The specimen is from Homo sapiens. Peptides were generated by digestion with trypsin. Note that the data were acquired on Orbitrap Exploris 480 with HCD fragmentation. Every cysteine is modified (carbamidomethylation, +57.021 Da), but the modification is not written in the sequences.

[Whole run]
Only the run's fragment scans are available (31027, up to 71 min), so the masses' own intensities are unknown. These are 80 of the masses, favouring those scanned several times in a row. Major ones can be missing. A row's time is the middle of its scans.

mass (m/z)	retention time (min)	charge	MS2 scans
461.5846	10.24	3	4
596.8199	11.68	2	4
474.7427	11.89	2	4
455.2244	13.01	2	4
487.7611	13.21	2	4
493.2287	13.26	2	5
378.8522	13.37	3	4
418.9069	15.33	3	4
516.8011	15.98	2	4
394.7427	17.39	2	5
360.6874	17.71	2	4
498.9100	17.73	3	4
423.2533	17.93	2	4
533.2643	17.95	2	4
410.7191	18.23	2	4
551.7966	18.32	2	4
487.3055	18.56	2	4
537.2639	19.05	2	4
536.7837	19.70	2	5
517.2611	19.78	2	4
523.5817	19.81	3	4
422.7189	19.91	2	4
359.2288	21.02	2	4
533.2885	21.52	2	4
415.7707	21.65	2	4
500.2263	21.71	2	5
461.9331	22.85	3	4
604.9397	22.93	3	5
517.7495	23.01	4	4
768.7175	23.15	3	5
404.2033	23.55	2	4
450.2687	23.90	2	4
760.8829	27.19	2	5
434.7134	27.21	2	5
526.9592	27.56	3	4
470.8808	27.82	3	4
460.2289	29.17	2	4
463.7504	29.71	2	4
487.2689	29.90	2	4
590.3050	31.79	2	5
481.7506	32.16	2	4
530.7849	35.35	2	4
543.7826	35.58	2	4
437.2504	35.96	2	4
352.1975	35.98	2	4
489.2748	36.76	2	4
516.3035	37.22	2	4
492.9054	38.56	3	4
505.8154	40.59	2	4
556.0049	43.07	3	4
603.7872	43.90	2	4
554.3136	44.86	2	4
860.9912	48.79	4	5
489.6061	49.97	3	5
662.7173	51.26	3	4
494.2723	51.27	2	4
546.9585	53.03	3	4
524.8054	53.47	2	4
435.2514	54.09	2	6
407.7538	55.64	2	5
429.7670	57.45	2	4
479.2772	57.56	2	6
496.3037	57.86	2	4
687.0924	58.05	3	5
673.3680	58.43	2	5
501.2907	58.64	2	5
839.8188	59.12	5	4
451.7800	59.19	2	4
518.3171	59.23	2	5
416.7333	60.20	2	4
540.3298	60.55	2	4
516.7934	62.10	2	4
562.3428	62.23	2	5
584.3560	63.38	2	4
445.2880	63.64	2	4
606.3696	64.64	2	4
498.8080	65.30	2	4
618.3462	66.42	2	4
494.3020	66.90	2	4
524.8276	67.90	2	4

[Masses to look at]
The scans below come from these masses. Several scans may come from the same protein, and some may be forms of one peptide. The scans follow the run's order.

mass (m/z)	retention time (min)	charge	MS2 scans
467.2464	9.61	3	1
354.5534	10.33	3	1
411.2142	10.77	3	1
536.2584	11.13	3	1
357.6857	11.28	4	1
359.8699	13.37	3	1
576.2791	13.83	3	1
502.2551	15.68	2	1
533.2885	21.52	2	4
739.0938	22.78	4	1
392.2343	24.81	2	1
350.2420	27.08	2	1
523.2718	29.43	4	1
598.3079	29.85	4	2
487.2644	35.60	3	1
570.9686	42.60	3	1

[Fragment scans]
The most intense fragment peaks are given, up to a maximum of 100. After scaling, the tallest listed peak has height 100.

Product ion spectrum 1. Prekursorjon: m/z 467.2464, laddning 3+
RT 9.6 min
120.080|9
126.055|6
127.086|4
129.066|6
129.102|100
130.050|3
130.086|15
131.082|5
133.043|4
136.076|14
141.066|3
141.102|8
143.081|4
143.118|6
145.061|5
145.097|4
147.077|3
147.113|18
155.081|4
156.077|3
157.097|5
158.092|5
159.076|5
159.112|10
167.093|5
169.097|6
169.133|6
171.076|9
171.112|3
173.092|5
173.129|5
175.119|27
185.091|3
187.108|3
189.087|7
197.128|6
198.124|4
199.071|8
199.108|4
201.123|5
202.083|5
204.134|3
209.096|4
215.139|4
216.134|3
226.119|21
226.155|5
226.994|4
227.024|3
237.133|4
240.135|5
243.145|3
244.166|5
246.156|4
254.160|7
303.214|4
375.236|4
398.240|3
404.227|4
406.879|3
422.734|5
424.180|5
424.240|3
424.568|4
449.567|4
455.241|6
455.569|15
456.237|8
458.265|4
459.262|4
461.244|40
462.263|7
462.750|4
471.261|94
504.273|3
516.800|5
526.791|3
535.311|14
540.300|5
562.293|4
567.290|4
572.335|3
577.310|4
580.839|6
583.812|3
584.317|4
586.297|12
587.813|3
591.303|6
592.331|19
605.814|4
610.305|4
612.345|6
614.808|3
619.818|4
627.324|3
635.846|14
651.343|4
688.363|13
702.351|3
Possible identities:
- ESNKPRPSELSR	99%
Source protein: Ribosome biogenesis protein SLX9 homolog (SLX9, Q9NSI2)
Annotation: y8^2 471.261, prec-H2O^3 461.244, y1 175.119, y10^2 592.331, y9^2 535.311, y11^2 635.846, y6 688.363, b2-H2O 199.071, y8-H2O^2 462.263, a2 189.087, y5 591.303, y1-NH3 158.092, y7^2 422.734, y8-NH3^2 462.750, y10-NH3^2 M+1 584.317, internal-PRPSE 567.290, y3 375.236, y10-NH3^2 583.812, y11-NH3^2 627.324, y9-NH3^2 526.791, y4 504.273

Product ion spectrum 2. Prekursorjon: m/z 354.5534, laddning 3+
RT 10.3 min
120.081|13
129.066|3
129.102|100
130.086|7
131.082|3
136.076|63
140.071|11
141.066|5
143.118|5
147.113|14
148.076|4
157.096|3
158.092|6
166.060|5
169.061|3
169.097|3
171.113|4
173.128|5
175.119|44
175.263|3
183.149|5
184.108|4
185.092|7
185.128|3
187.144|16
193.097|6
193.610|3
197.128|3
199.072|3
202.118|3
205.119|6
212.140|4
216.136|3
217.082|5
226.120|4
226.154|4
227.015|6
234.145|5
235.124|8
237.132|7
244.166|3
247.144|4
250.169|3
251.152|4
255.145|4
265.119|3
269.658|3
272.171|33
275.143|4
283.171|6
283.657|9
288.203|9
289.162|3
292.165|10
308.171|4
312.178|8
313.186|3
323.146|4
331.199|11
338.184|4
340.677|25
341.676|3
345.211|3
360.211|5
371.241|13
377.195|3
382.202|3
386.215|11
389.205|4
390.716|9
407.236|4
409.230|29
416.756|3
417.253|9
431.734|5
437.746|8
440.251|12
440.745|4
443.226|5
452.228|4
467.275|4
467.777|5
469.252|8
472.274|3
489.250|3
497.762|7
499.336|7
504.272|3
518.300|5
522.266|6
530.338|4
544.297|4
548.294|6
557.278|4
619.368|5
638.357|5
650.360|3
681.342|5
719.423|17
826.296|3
Possible identities:
- KTIGYKVPR	99%
Source protein: SWI/SNF-related matrix-associated actin-dependent regulator of chromatin subfamily A member 5 (SMARCA5, O60264) (or a close relative)
Annotation: immonium Y 136.076, y1 175.119, y2 272.171, y6 719.423, y3 371.241, y4 499.336, y1-NH3 158.092, y8^2 M+1 467.777, y6^2 360.211, y8^2 467.275, y2-NH3 255.145, b2-H2O 212.140, y7^2 416.756, y4^2 250.169

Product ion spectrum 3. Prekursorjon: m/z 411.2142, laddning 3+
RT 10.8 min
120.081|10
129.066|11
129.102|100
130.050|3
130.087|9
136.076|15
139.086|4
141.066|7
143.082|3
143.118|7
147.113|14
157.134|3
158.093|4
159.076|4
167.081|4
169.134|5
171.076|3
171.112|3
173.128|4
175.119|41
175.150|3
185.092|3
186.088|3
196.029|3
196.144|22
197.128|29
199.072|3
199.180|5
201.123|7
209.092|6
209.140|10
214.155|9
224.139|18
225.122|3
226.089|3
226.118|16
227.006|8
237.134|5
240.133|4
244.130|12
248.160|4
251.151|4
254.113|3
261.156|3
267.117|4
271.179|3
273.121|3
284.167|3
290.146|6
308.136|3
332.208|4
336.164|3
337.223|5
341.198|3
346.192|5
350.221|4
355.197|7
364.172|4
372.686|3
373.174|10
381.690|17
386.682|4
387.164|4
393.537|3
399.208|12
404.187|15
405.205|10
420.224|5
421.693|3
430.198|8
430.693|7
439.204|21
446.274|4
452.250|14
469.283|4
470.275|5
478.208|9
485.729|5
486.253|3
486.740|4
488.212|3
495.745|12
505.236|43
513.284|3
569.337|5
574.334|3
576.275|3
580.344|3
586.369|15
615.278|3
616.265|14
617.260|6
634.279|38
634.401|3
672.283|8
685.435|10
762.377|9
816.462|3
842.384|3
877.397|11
Possible identities:
- QLIDKETNDR	99%
Source protein: Desmoplakin (DSP, P15924)
Annotation: y4 505.236, y1 175.119, y5 634.279, y7^2 439.204, b2-H2O 224.139, y6^2 381.690, y3 404.187, b4-H2O 452.250, y5-H2O 616.265, internal-DK 244.130, y8^2 495.745, y7 877.397, y6-NH3^2 373.174, y6 762.377, a2 214.155, y7-H2O^2 430.198, b6-H2O^2 355.197, y7-NH3^2 430.693, y2 290.146, b3-H2O 337.223, y1-NH3 158.093, y3-NH3 387.164, y8-H2O^2 486.740, y6-H2O^2 372.686, internal-IDKE 486.253, y2-NH3 273.121, y4-NH3 488.212, b2-NH3 225.122, b5-H2O 580.344

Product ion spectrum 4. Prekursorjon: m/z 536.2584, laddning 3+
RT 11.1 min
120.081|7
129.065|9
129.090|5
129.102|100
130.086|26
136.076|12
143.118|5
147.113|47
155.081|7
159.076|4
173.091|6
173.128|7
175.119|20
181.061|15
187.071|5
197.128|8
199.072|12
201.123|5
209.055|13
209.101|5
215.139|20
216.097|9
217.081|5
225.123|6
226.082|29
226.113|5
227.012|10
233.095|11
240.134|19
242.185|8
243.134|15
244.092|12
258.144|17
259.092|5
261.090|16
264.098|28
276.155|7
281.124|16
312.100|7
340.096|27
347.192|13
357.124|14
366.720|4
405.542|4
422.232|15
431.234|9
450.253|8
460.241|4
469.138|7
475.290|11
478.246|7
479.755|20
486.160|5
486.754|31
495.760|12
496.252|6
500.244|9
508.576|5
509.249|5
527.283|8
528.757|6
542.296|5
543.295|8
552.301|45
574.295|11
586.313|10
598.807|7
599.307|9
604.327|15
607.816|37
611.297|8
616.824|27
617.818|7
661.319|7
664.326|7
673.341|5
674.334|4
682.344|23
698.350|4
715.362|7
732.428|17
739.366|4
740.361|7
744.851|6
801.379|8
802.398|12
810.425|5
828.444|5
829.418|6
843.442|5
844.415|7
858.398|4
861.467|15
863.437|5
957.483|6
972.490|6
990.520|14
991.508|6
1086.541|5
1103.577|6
Possible identities:
- ENMELEEKEKAEK	99%
Source protein: SWI/SNF-related matrix-associated actin-dependent regulator of chromatin subfamily A member 5 (SMARCA5, O60264)
Annotation: y1-H2O 129.102, y1 147.113, y9^2 552.301, y10-H2O^2 607.816, y8-H2O^2 486.754, b2-H2O 226.082, y10^2 616.824, y1-NH3 130.086, y11^2 682.344, internal-EL-CO 215.139, y6 732.428, y2-H2O 258.144, internal-ME 261.090, internal-EL 243.134, y7-H2O^2 422.232, y7 861.467, y5 604.327, y8 990.520, b3-H2O 357.124, y3 347.192, b2 244.092, y8^2 495.760, y4 475.290, internal-ME-CO 233.095, y5-H2O 586.313, y7^2 431.234, a2 216.097, y9-H2O^2 543.295, y2 276.155, y9 1103.577, y8-H2O 972.490, internal-EL-H2O 225.123, internal-EE 259.092, y7-H2O 843.442, b4-H2O 486.160, y11-H2O^2 673.341, y12^2 739.366, y6^2 366.720

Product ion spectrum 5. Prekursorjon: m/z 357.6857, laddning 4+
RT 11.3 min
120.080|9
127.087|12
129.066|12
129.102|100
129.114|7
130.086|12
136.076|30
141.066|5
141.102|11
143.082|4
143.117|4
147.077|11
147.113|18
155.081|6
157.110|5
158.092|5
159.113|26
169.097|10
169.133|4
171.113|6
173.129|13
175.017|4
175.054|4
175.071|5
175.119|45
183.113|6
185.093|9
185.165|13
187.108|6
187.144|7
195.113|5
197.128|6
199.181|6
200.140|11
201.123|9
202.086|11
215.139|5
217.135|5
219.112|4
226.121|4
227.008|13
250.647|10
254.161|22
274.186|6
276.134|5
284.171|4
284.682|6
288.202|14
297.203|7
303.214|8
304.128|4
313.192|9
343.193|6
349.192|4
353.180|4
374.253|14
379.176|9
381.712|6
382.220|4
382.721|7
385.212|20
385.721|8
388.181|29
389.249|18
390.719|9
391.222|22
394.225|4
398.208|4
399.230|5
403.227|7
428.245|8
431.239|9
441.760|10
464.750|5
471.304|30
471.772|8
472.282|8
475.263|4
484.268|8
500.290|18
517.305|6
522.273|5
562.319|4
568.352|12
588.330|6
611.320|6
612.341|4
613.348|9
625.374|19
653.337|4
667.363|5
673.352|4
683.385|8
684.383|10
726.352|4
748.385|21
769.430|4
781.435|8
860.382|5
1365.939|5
Possible identities:
- RPMDGT(-h2o)YGPPAKR	70%
- RPMD(-h2o)GTYGPPAKR	10%
- other	20%
The peaks do not settle the modification site.
Source protein: AT-rich interactive domain-containing protein 1A (ARID1A, O14497), if the peptide is right
Annotation (best match): y1 175.119, y4 471.304, immonium Y 136.076, b2 254.161, y6 625.374, y3 374.253, y5 568.352, y6^2 313.192, y2 303.214, a1 129.114, y5^2 284.682, y1-H2O 157.110, y1-NH3 158.092, y9^2 464.750, b8 860.382, y10^2 522.273, internal-GT(-h2o)Y 304.128, prec-H2O^4 353.180

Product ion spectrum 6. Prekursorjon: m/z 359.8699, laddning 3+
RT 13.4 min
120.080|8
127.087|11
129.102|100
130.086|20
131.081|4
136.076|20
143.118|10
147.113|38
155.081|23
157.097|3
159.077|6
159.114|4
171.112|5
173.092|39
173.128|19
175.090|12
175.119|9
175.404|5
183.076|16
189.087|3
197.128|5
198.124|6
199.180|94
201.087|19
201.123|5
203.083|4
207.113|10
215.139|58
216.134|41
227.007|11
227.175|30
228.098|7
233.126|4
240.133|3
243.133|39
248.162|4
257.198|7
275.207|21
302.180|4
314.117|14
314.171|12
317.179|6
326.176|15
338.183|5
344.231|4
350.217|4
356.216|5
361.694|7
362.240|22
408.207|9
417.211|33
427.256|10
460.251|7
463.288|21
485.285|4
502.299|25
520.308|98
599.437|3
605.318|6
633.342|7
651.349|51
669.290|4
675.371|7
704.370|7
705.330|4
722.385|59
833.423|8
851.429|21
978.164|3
Possible identities:
- LLEAMGTSKK	99%
Source protein: Protein FAM32A (FAM32A, Q9Y421)
Annotation: y1-H2O 129.102, y5 520.308, a2 199.180, y7 722.385, internal-LE-CO 215.139, y6 651.349, internal-SK 216.134, internal-LE 243.133, internal-EA-CO 173.092, y1 147.113, y8-H2O^2 417.211, b2 227.175, y5-H2O 502.299, y3 362.240, y4 463.288, y2 275.207, y8 851.429, y1-NH3 130.086, internal-EA 201.087, internal-EA-H2O 183.076, y6^2 326.176, internal-AM-CO 175.090, internal-LEA 314.171, b4 427.256, y8-H2O 833.423, y6-H2O 633.342, y7^2 361.694, y7-H2O 704.370, y2-H2O 257.198, internal-SK-H2O 198.124, internal-GT 159.077, internal-TSK 317.179, b3 356.216, internal-GT-CO 131.081, internal-AM 203.083, y3-H2O 344.231, internal-TS 189.087

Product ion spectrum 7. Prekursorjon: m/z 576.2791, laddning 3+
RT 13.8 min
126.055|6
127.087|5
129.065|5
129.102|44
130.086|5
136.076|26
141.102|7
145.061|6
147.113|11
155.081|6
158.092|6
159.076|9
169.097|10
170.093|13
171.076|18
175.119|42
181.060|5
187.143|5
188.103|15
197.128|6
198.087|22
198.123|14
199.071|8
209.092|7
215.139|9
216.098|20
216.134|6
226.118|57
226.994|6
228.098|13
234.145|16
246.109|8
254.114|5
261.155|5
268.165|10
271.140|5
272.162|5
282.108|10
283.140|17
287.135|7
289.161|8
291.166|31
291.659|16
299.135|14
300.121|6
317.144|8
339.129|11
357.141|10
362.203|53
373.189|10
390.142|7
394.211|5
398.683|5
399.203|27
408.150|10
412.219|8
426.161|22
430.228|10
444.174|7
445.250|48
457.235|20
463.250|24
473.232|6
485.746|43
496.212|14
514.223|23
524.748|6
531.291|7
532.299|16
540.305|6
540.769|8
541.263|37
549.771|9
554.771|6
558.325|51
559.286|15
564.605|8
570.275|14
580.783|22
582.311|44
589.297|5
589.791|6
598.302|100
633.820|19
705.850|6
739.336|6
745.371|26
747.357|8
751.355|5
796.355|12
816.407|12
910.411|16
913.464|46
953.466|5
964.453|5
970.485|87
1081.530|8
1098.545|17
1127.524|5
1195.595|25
Possible identities:
- QSTGSAPQGPAYHGVNR	99%
Source protein: AT-rich interactive domain-containing protein 1A (ARID1A, O14497)
Annotation: y11^2 598.302, y9 970.485, internal-PQ 226.118, y4 445.250, y8 913.464, y5 582.311, y9^2 485.746, y1 175.119, y10-NH3^2 541.263, immonium Y 136.076, y6 745.371, y11 1195.595, b6-H2O 514.223, b2-H2O 198.087, y8^2 457.235, b2 216.098, y12^2 633.820, internal-PQG 283.140, y10 1098.545, y5^2 291.659, a2 188.103, b3-H2O 299.135, internal-PQ-CO 198.123, prec-H2O^3 570.275, internal-STG-H2O 228.098, b9-H2O 796.355, y7 816.407, internal-AP 169.097, b4-NH3 357.141, y6^2 373.189, internal-TG 159.076, y10^2 549.771, b3 317.144, internal-STG 246.109, y2 289.161, b2-NH3 199.071, internal-AP-CO 141.102, b5-NH3 444.174, y11-NH3^2 589.791, internal-GP 155.081, y1-NH3 158.092, internal-GS 145.061, b3-NH3 300.121, b8-H2O 739.336, y14^2 705.850, b11-H2O 964.453, internal-GP-CO 127.087, y9-NH3 953.466, internal-GVN 271.140

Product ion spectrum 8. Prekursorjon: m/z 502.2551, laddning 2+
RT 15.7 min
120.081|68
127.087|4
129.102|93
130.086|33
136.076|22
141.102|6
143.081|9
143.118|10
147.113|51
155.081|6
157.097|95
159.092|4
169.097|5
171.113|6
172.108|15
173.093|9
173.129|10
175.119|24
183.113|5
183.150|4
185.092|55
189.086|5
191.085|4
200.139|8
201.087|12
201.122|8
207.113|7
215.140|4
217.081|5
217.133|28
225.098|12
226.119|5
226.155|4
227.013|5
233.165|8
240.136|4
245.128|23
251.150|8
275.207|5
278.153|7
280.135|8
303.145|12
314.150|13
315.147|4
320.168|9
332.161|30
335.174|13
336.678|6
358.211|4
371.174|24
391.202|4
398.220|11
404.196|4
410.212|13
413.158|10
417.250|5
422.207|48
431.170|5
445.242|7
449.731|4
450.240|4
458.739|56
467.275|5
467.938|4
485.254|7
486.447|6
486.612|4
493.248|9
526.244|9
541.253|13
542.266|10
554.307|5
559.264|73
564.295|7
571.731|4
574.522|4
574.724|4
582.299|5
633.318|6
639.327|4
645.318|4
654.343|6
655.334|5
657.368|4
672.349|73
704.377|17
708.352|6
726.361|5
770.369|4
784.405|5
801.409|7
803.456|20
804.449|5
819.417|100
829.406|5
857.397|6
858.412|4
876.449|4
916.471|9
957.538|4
Possible identities:
- SPFLHSGMK	99%
Source protein: AT-rich interactive domain-containing protein 1A (ARID1A, O14497)
Annotation: y7 819.417, a2 157.097, y1-H2O 129.102, y5 559.264, y6 672.349, immonium F 120.081, y8^2 458.739, b2 185.092, y1 147.113, y4 422.207, y1-NH3 130.086, b3 332.161, internal-PF-CO 217.133, internal-PF 245.128, y3 335.174, b3-H2O 314.150, y5-H2O 541.253, y7^2 410.212, internal-HS 225.098, internal-FLH 398.220, internal-HSGM 413.158, prec-H2O^2 493.248, y8 916.471, internal-LH 251.150, y5^2 280.135, b4 445.242, b5-H2O 564.295, internal-FLHS 485.254, y7-H2O 801.409, y2 278.153, b8 857.397, b7-H2O 708.352, y6^2 336.678, y6-H2O 654.343, a5 554.307, b5 582.299, b7 726.361, a4 417.250, a8 829.406, internal-PFL 358.211, y4-H2O 404.196, internal-PFLHSG 639.327, y8-H2O^2 449.731

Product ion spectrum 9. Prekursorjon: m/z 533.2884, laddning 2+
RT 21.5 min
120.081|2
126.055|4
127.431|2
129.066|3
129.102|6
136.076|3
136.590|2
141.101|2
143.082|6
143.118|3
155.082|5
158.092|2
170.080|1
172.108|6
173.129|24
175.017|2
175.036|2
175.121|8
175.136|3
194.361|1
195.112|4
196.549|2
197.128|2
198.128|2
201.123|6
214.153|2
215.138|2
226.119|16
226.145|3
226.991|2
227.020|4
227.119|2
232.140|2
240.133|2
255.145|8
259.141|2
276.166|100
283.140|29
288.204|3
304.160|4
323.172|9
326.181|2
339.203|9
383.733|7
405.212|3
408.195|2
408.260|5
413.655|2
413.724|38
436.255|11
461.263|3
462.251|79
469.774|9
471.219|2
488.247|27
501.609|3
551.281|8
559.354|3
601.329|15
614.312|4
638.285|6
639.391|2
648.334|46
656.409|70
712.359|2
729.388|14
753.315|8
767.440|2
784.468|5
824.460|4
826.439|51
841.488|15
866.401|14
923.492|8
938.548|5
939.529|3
Possible identities:
- AAPPQIPDTR	99%
Source protein: Chromatin modification-related protein MEAF6 (MEAF6, Q9HAF1)
Annotation: y2 276.166, y8^2 462.251, y7 826.439, internal-PPQIPD 648.334, y7^2 413.724, y4 488.247, internal-PQ 226.119, y5 601.329, y6 729.388, internal-PPQI 436.255, internal-PQI 339.203, internal-PPQ 323.172, internal-PQIPD 551.281, y1 175.121, y8 923.492, b2 143.082, internal-PP 195.112, y7-NH3^2 405.212, b3 240.133, y4-NH3 471.219, y6-NH3 712.359, y1-NH3 158.092, y2-NH3 259.141

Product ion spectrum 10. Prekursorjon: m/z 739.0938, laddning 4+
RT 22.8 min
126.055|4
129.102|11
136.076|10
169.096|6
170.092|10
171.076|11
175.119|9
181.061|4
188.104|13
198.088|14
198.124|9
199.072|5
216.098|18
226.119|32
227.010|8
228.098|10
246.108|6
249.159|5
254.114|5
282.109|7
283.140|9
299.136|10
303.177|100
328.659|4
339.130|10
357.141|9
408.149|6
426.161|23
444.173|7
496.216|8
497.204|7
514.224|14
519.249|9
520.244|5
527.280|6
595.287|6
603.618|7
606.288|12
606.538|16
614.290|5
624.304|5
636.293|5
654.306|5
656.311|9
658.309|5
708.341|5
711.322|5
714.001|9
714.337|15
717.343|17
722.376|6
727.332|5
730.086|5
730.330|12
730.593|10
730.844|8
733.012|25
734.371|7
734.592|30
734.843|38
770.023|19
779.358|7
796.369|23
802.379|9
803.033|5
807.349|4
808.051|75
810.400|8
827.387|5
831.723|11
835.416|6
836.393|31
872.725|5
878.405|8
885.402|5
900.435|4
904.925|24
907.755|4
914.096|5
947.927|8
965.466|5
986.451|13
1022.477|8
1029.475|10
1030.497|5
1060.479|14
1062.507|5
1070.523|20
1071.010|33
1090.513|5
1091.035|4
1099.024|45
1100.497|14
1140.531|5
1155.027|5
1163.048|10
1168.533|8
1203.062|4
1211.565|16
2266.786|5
Against scan 7, this peptide measures about 1226.53 Da heavier. Shared peaks include that scan's b2 and y1. Shifted by that mass, divided by the ion's charge: that scan's y5^2 to 904.925 (y15^2 here), y6^2 to 986.451 (y16^2 here), y9^2 to 1099.024 (y19^2 here), y10^2 to 1163.048 (y20^2 here), y11^2 to 1211.565 (y21^2 here).
Possible identities:
- QSTGSAPQGPAYHGVNRTDEMLHTDQR	99%
Source protein: AT-rich interactive domain-containing protein 1A (ARID1A, O14497)
Annotation: y2 303.177, y21^3 808.051, y19^2 1099.024, prec-NH3^4 734.843, internal-PQ 226.119, y14^2 836.393, prec-H2O^4 734.592, y19^3 733.012, y15^2 904.925, b9-H2O 796.369, b2 216.098, y21^2 1211.565, y18^3 M+1 714.337, b6-H2O 514.224, b2-H2O 198.088, y16^2 986.451, a2 188.104, y22^3 831.723, y20^2 1163.048, b3-H2O 299.136, y8 1029.475, immonium Y 136.076, internal-STG-H2O 228.098, internal-PQG 283.140, y1 175.119, y18^3 714.001, y4 519.249, y5 656.311, internal-PQ-CO 198.124, b4-NH3 357.141, y15^3 603.618, b5-NH3 444.173, internal-AP 169.096, internal-STG 246.108, internal-PQGPAY 614.290, b2-NH3 199.072, y14-H2O^2 827.387, y19-NH3^2 1090.513, b22-H2O^2 1140.531, b15-NH3^2 711.322, y21-NH3^2 1203.062, y7 900.435, y5^2 328.659

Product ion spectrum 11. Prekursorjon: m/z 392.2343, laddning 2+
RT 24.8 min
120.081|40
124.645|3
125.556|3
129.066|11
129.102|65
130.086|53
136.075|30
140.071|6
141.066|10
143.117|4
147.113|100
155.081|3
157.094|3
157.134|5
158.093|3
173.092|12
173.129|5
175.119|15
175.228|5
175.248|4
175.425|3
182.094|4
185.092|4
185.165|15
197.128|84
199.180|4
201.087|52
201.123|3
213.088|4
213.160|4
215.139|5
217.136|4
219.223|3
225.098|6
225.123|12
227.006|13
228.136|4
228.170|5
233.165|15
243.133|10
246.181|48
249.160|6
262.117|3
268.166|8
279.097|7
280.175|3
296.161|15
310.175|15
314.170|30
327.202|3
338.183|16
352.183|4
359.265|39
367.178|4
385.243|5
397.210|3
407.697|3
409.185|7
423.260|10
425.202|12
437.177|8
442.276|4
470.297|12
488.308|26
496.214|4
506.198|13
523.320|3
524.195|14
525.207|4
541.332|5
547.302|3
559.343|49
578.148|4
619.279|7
Possible identities:
- (pyro)-ELAELVK	75%
- other	25%
Source protein: Chromatin modification-related protein MEAF6 (MEAF6, Q9HAF1) (or a close relative), if the peptide is right
Annotation: y1 147.113, a2 197.128, y1-H2O 129.102, y1-NH3 130.086, internal-AE 201.087, y5 559.343, y2 246.181, y3 359.265, internal-LAE 314.170, y4 488.308, b3 296.161, internal-LV-CO 185.165, internal-AE-CO 173.092, b4 425.202, y4-H2O 470.297, b2 225.123, internal-EL 243.133, a3 268.166, y2-H2O 228.170, y5-H2O 541.332, internal-EL-CO 215.139, internal-LV 213.160, a4 397.210, y5^2 280.175

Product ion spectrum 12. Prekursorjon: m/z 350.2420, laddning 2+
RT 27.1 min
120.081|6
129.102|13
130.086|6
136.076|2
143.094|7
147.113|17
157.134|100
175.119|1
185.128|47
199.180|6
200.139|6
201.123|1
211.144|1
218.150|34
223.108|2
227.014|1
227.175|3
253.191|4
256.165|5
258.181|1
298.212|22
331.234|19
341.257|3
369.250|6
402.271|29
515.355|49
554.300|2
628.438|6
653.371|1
Possible identities:
- ALLALAK	90%
Source protein: AT-rich interactive domain-containing protein 1A (ARID1A, O14497) (or a close relative)
Annotation: a2 157.134, y5 515.355, b2 185.128, y2 218.150, y4 402.271, b3 298.212, y3 331.234, y1 147.113, y1-H2O 129.102, y1-NH3 130.086, y2-H2O 200.139, internal-LL-CO 199.180, b4 369.250, y6 628.438, internal-ALA 256.165, a4 341.257, internal-LL 227.175, y2-NH3 201.123, y5^2 258.181

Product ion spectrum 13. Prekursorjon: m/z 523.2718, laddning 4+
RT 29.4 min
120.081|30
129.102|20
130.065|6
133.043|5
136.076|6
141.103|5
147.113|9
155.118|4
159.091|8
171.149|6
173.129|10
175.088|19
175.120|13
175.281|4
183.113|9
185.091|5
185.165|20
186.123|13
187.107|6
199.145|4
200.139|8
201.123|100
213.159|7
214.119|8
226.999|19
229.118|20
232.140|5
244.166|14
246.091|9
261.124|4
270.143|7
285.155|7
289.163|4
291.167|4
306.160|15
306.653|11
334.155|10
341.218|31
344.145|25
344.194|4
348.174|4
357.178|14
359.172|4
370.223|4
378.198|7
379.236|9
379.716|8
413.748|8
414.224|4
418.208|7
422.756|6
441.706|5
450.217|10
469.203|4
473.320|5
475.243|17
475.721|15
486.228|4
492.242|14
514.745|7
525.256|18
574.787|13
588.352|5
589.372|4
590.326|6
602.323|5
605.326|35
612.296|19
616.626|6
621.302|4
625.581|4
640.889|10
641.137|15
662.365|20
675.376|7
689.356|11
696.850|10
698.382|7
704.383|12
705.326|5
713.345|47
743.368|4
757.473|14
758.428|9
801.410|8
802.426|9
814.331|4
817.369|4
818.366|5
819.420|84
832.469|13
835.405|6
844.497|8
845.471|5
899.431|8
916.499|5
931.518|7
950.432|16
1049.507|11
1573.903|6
Possible identities:
- IVQKNDPFVVDCSDKLGR	99%
Source protein: AT-rich interactive domain-containing protein 1A (ARID1A, O14497)
Annotation: b3 341.218, immonium F 120.081, a2 185.165, y9^2 525.256, y8 950.432, y8^2 475.721, y1 175.120, y10^2 574.787, y9 1049.507, y12^2 696.850, y7^2 418.208, b6 698.382, b2 213.159, y6 675.376, y7 835.405, y2 232.140, y5 588.352, y4 473.320, immonium C(cam) 133.043
Likely co-fragmented peptide: FWTHWNR, charge 2, m/z 523.75; its peaks: y2 289.163, b2 334.155, y3 475.243, y4 612.296, y5 713.345, y6 899.431

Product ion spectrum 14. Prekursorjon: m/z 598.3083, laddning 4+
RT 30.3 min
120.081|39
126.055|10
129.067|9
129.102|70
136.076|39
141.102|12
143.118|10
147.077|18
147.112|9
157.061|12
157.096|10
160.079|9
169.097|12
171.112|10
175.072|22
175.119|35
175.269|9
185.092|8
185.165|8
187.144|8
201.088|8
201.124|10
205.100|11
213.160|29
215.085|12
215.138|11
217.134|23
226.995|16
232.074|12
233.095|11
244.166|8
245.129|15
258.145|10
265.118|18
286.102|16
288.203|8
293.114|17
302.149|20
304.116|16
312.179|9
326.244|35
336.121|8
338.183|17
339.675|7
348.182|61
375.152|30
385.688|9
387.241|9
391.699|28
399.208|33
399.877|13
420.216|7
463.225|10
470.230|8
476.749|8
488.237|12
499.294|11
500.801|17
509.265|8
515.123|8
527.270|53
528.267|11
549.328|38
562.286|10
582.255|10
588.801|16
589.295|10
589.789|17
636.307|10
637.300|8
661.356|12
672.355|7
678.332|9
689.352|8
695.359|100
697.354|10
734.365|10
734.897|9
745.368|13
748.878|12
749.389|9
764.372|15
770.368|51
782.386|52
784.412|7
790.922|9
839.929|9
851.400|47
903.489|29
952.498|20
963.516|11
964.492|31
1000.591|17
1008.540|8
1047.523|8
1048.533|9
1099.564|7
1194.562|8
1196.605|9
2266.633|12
Possible identities:
- SSEAIKESSKFPFGISPAQSHR	99%
Source protein: AT-rich interactive domain-containing protein 1A (ARID1A, O14497)
Annotation: y6 695.359, y6^2 348.182, y4 527.270, y7 782.386, immonium F 120.081, y1 175.119, y3 399.208, b4 375.152, y7^2 391.699, internal-FP-CO 217.134, b2 175.072, y9 952.498, internal-PFG 302.149, a2 147.077, b3-H2O 286.102, b3 304.116, b11-H2O^2 588.801, y7-H2O 764.372, internal-FP 245.129, b7 745.368, b5 488.237, internal-PA 169.097, b2-H2O 157.061, internal-PA-CO 141.102, internal-KE 258.145, internal-IS 201.124, internal-SP-CO 157.096, internal-GI 171.112, internal-GI-CO 143.118, b11-NH3^2 589.295, b10 M+1 1048.533, y6-NH3 678.332, b16-NH3^2 839.929, y2 312.179, y11 1196.605, internal-SP 185.092, internal-EA 201.088, b10 1047.523, b5-H2O 470.230, y9^2 476.749, y4-H2O 509.265, y18^2 1008.540, y6-NH3^2 339.675, y12^2 672.355, y10 1099.564

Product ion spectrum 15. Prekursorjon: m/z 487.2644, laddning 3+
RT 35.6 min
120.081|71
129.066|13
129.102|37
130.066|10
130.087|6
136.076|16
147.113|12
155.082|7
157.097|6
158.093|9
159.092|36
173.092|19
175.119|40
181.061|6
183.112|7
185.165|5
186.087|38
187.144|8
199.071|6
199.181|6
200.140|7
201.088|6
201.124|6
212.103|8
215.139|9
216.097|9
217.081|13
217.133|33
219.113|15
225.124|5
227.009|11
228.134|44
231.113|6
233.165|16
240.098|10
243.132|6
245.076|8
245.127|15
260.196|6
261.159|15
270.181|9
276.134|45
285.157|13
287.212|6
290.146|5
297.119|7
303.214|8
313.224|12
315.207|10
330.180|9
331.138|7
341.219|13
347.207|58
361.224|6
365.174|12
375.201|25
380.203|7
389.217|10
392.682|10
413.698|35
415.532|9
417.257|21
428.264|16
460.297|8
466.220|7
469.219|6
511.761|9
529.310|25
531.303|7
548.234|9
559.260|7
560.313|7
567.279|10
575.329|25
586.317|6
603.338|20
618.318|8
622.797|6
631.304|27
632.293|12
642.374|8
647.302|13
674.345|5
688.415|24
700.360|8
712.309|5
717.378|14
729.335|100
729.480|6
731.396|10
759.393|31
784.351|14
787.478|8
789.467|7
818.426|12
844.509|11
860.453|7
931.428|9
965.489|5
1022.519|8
Possible identities:
- LLT(-h2o)QGFTNWNKR	70%
- other	30%
Source protein: SWI/SNF-related matrix-associated actin-dependent regulator of chromatin subfamily A member 5 (SMARCA5, O60264), if the peptide is right
Annotation: immonium F 120.081, y1 175.119, immonium W 159.092, y3 417.257, y4 603.338, y5 717.378, y6 818.426, y9-NH3^2 567.279, y8^2 511.761, y1-NH3 158.093, y8 1022.519, y5-NH3 700.360, y2 303.214, a2 199.181, y4-NH3 586.317, y7 965.489

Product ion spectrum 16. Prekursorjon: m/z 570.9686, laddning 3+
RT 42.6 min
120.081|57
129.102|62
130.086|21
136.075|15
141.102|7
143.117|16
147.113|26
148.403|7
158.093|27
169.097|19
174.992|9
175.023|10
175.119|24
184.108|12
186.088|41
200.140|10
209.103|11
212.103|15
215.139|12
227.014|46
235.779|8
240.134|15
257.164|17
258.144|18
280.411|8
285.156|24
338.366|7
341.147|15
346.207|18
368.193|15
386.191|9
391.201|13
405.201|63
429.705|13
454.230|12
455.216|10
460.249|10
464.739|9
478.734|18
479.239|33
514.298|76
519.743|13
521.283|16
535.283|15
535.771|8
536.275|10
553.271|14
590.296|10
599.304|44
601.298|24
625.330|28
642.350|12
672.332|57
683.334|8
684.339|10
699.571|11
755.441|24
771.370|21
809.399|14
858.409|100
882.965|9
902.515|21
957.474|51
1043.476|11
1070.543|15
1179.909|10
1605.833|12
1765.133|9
Possible identities: unidentified

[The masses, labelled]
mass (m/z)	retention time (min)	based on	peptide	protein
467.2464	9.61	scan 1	ESNKPRPSELSR	SLX9
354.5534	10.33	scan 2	KTIGYKVPR	SMARCA5 (or a close relative)
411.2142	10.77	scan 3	QLIDKETNDR	DSP
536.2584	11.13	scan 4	ENMELEEKEKAEK	SMARCA5
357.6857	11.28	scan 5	RPMDGT(-h2o)YGPPAKR (uncertain)	ARID1A, if the peptide is right
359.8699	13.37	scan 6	LLEAMGTSKK	FAM32A
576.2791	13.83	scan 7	QSTGSAPQGPAYHGVNR	ARID1A
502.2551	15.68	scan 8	SPFLHSGMK	ARID1A
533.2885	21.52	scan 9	AAPPQIPDTR	MEAF6
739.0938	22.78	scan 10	QSTGSAPQGPAYHGVNRTDEMLHTDQR	ARID1A
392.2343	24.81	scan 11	(pyro)-ELAELVK (uncertain)	MEAF6 (or a close relative), if the peptide is right
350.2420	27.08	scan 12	ALLALAK	ARID1A (or a close relative)
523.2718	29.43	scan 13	IVQKNDPFVVDCSDKLGR	ARID1A
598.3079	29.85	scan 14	SSEAIKESSKFPFGISPAQSHR	ARID1A
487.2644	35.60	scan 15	LLT(-h2o)QGFTNWNKR (uncertain)	SMARCA5, if the peptide is right
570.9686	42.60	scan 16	not assigned	-

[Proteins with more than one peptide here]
- Scans 2 and 4: 2 peptides of SWI/SNF-related matrix-associated actin-dependent regulator of chromatin subfamily A member 5 (SMARCA5, O60264). These scans cover residues 794-802 and 1011-1023 of its 1052 residues. 1 of the peptides could also come from a close relative. Scan 15 may belong here too.
- Scans 7, 8, 10, 12, 13 and 14: 6 peptides of AT-rich interactive domain-containing protein 1A (ARID1A, O14497). These scans cover residues 1512-1538, 1604-1612, 1816-1833, 1929-1950 and 2237-2243 of its 2285 residues. 1 of the peptides could also come from a close relative. Scan 5 may belong here too.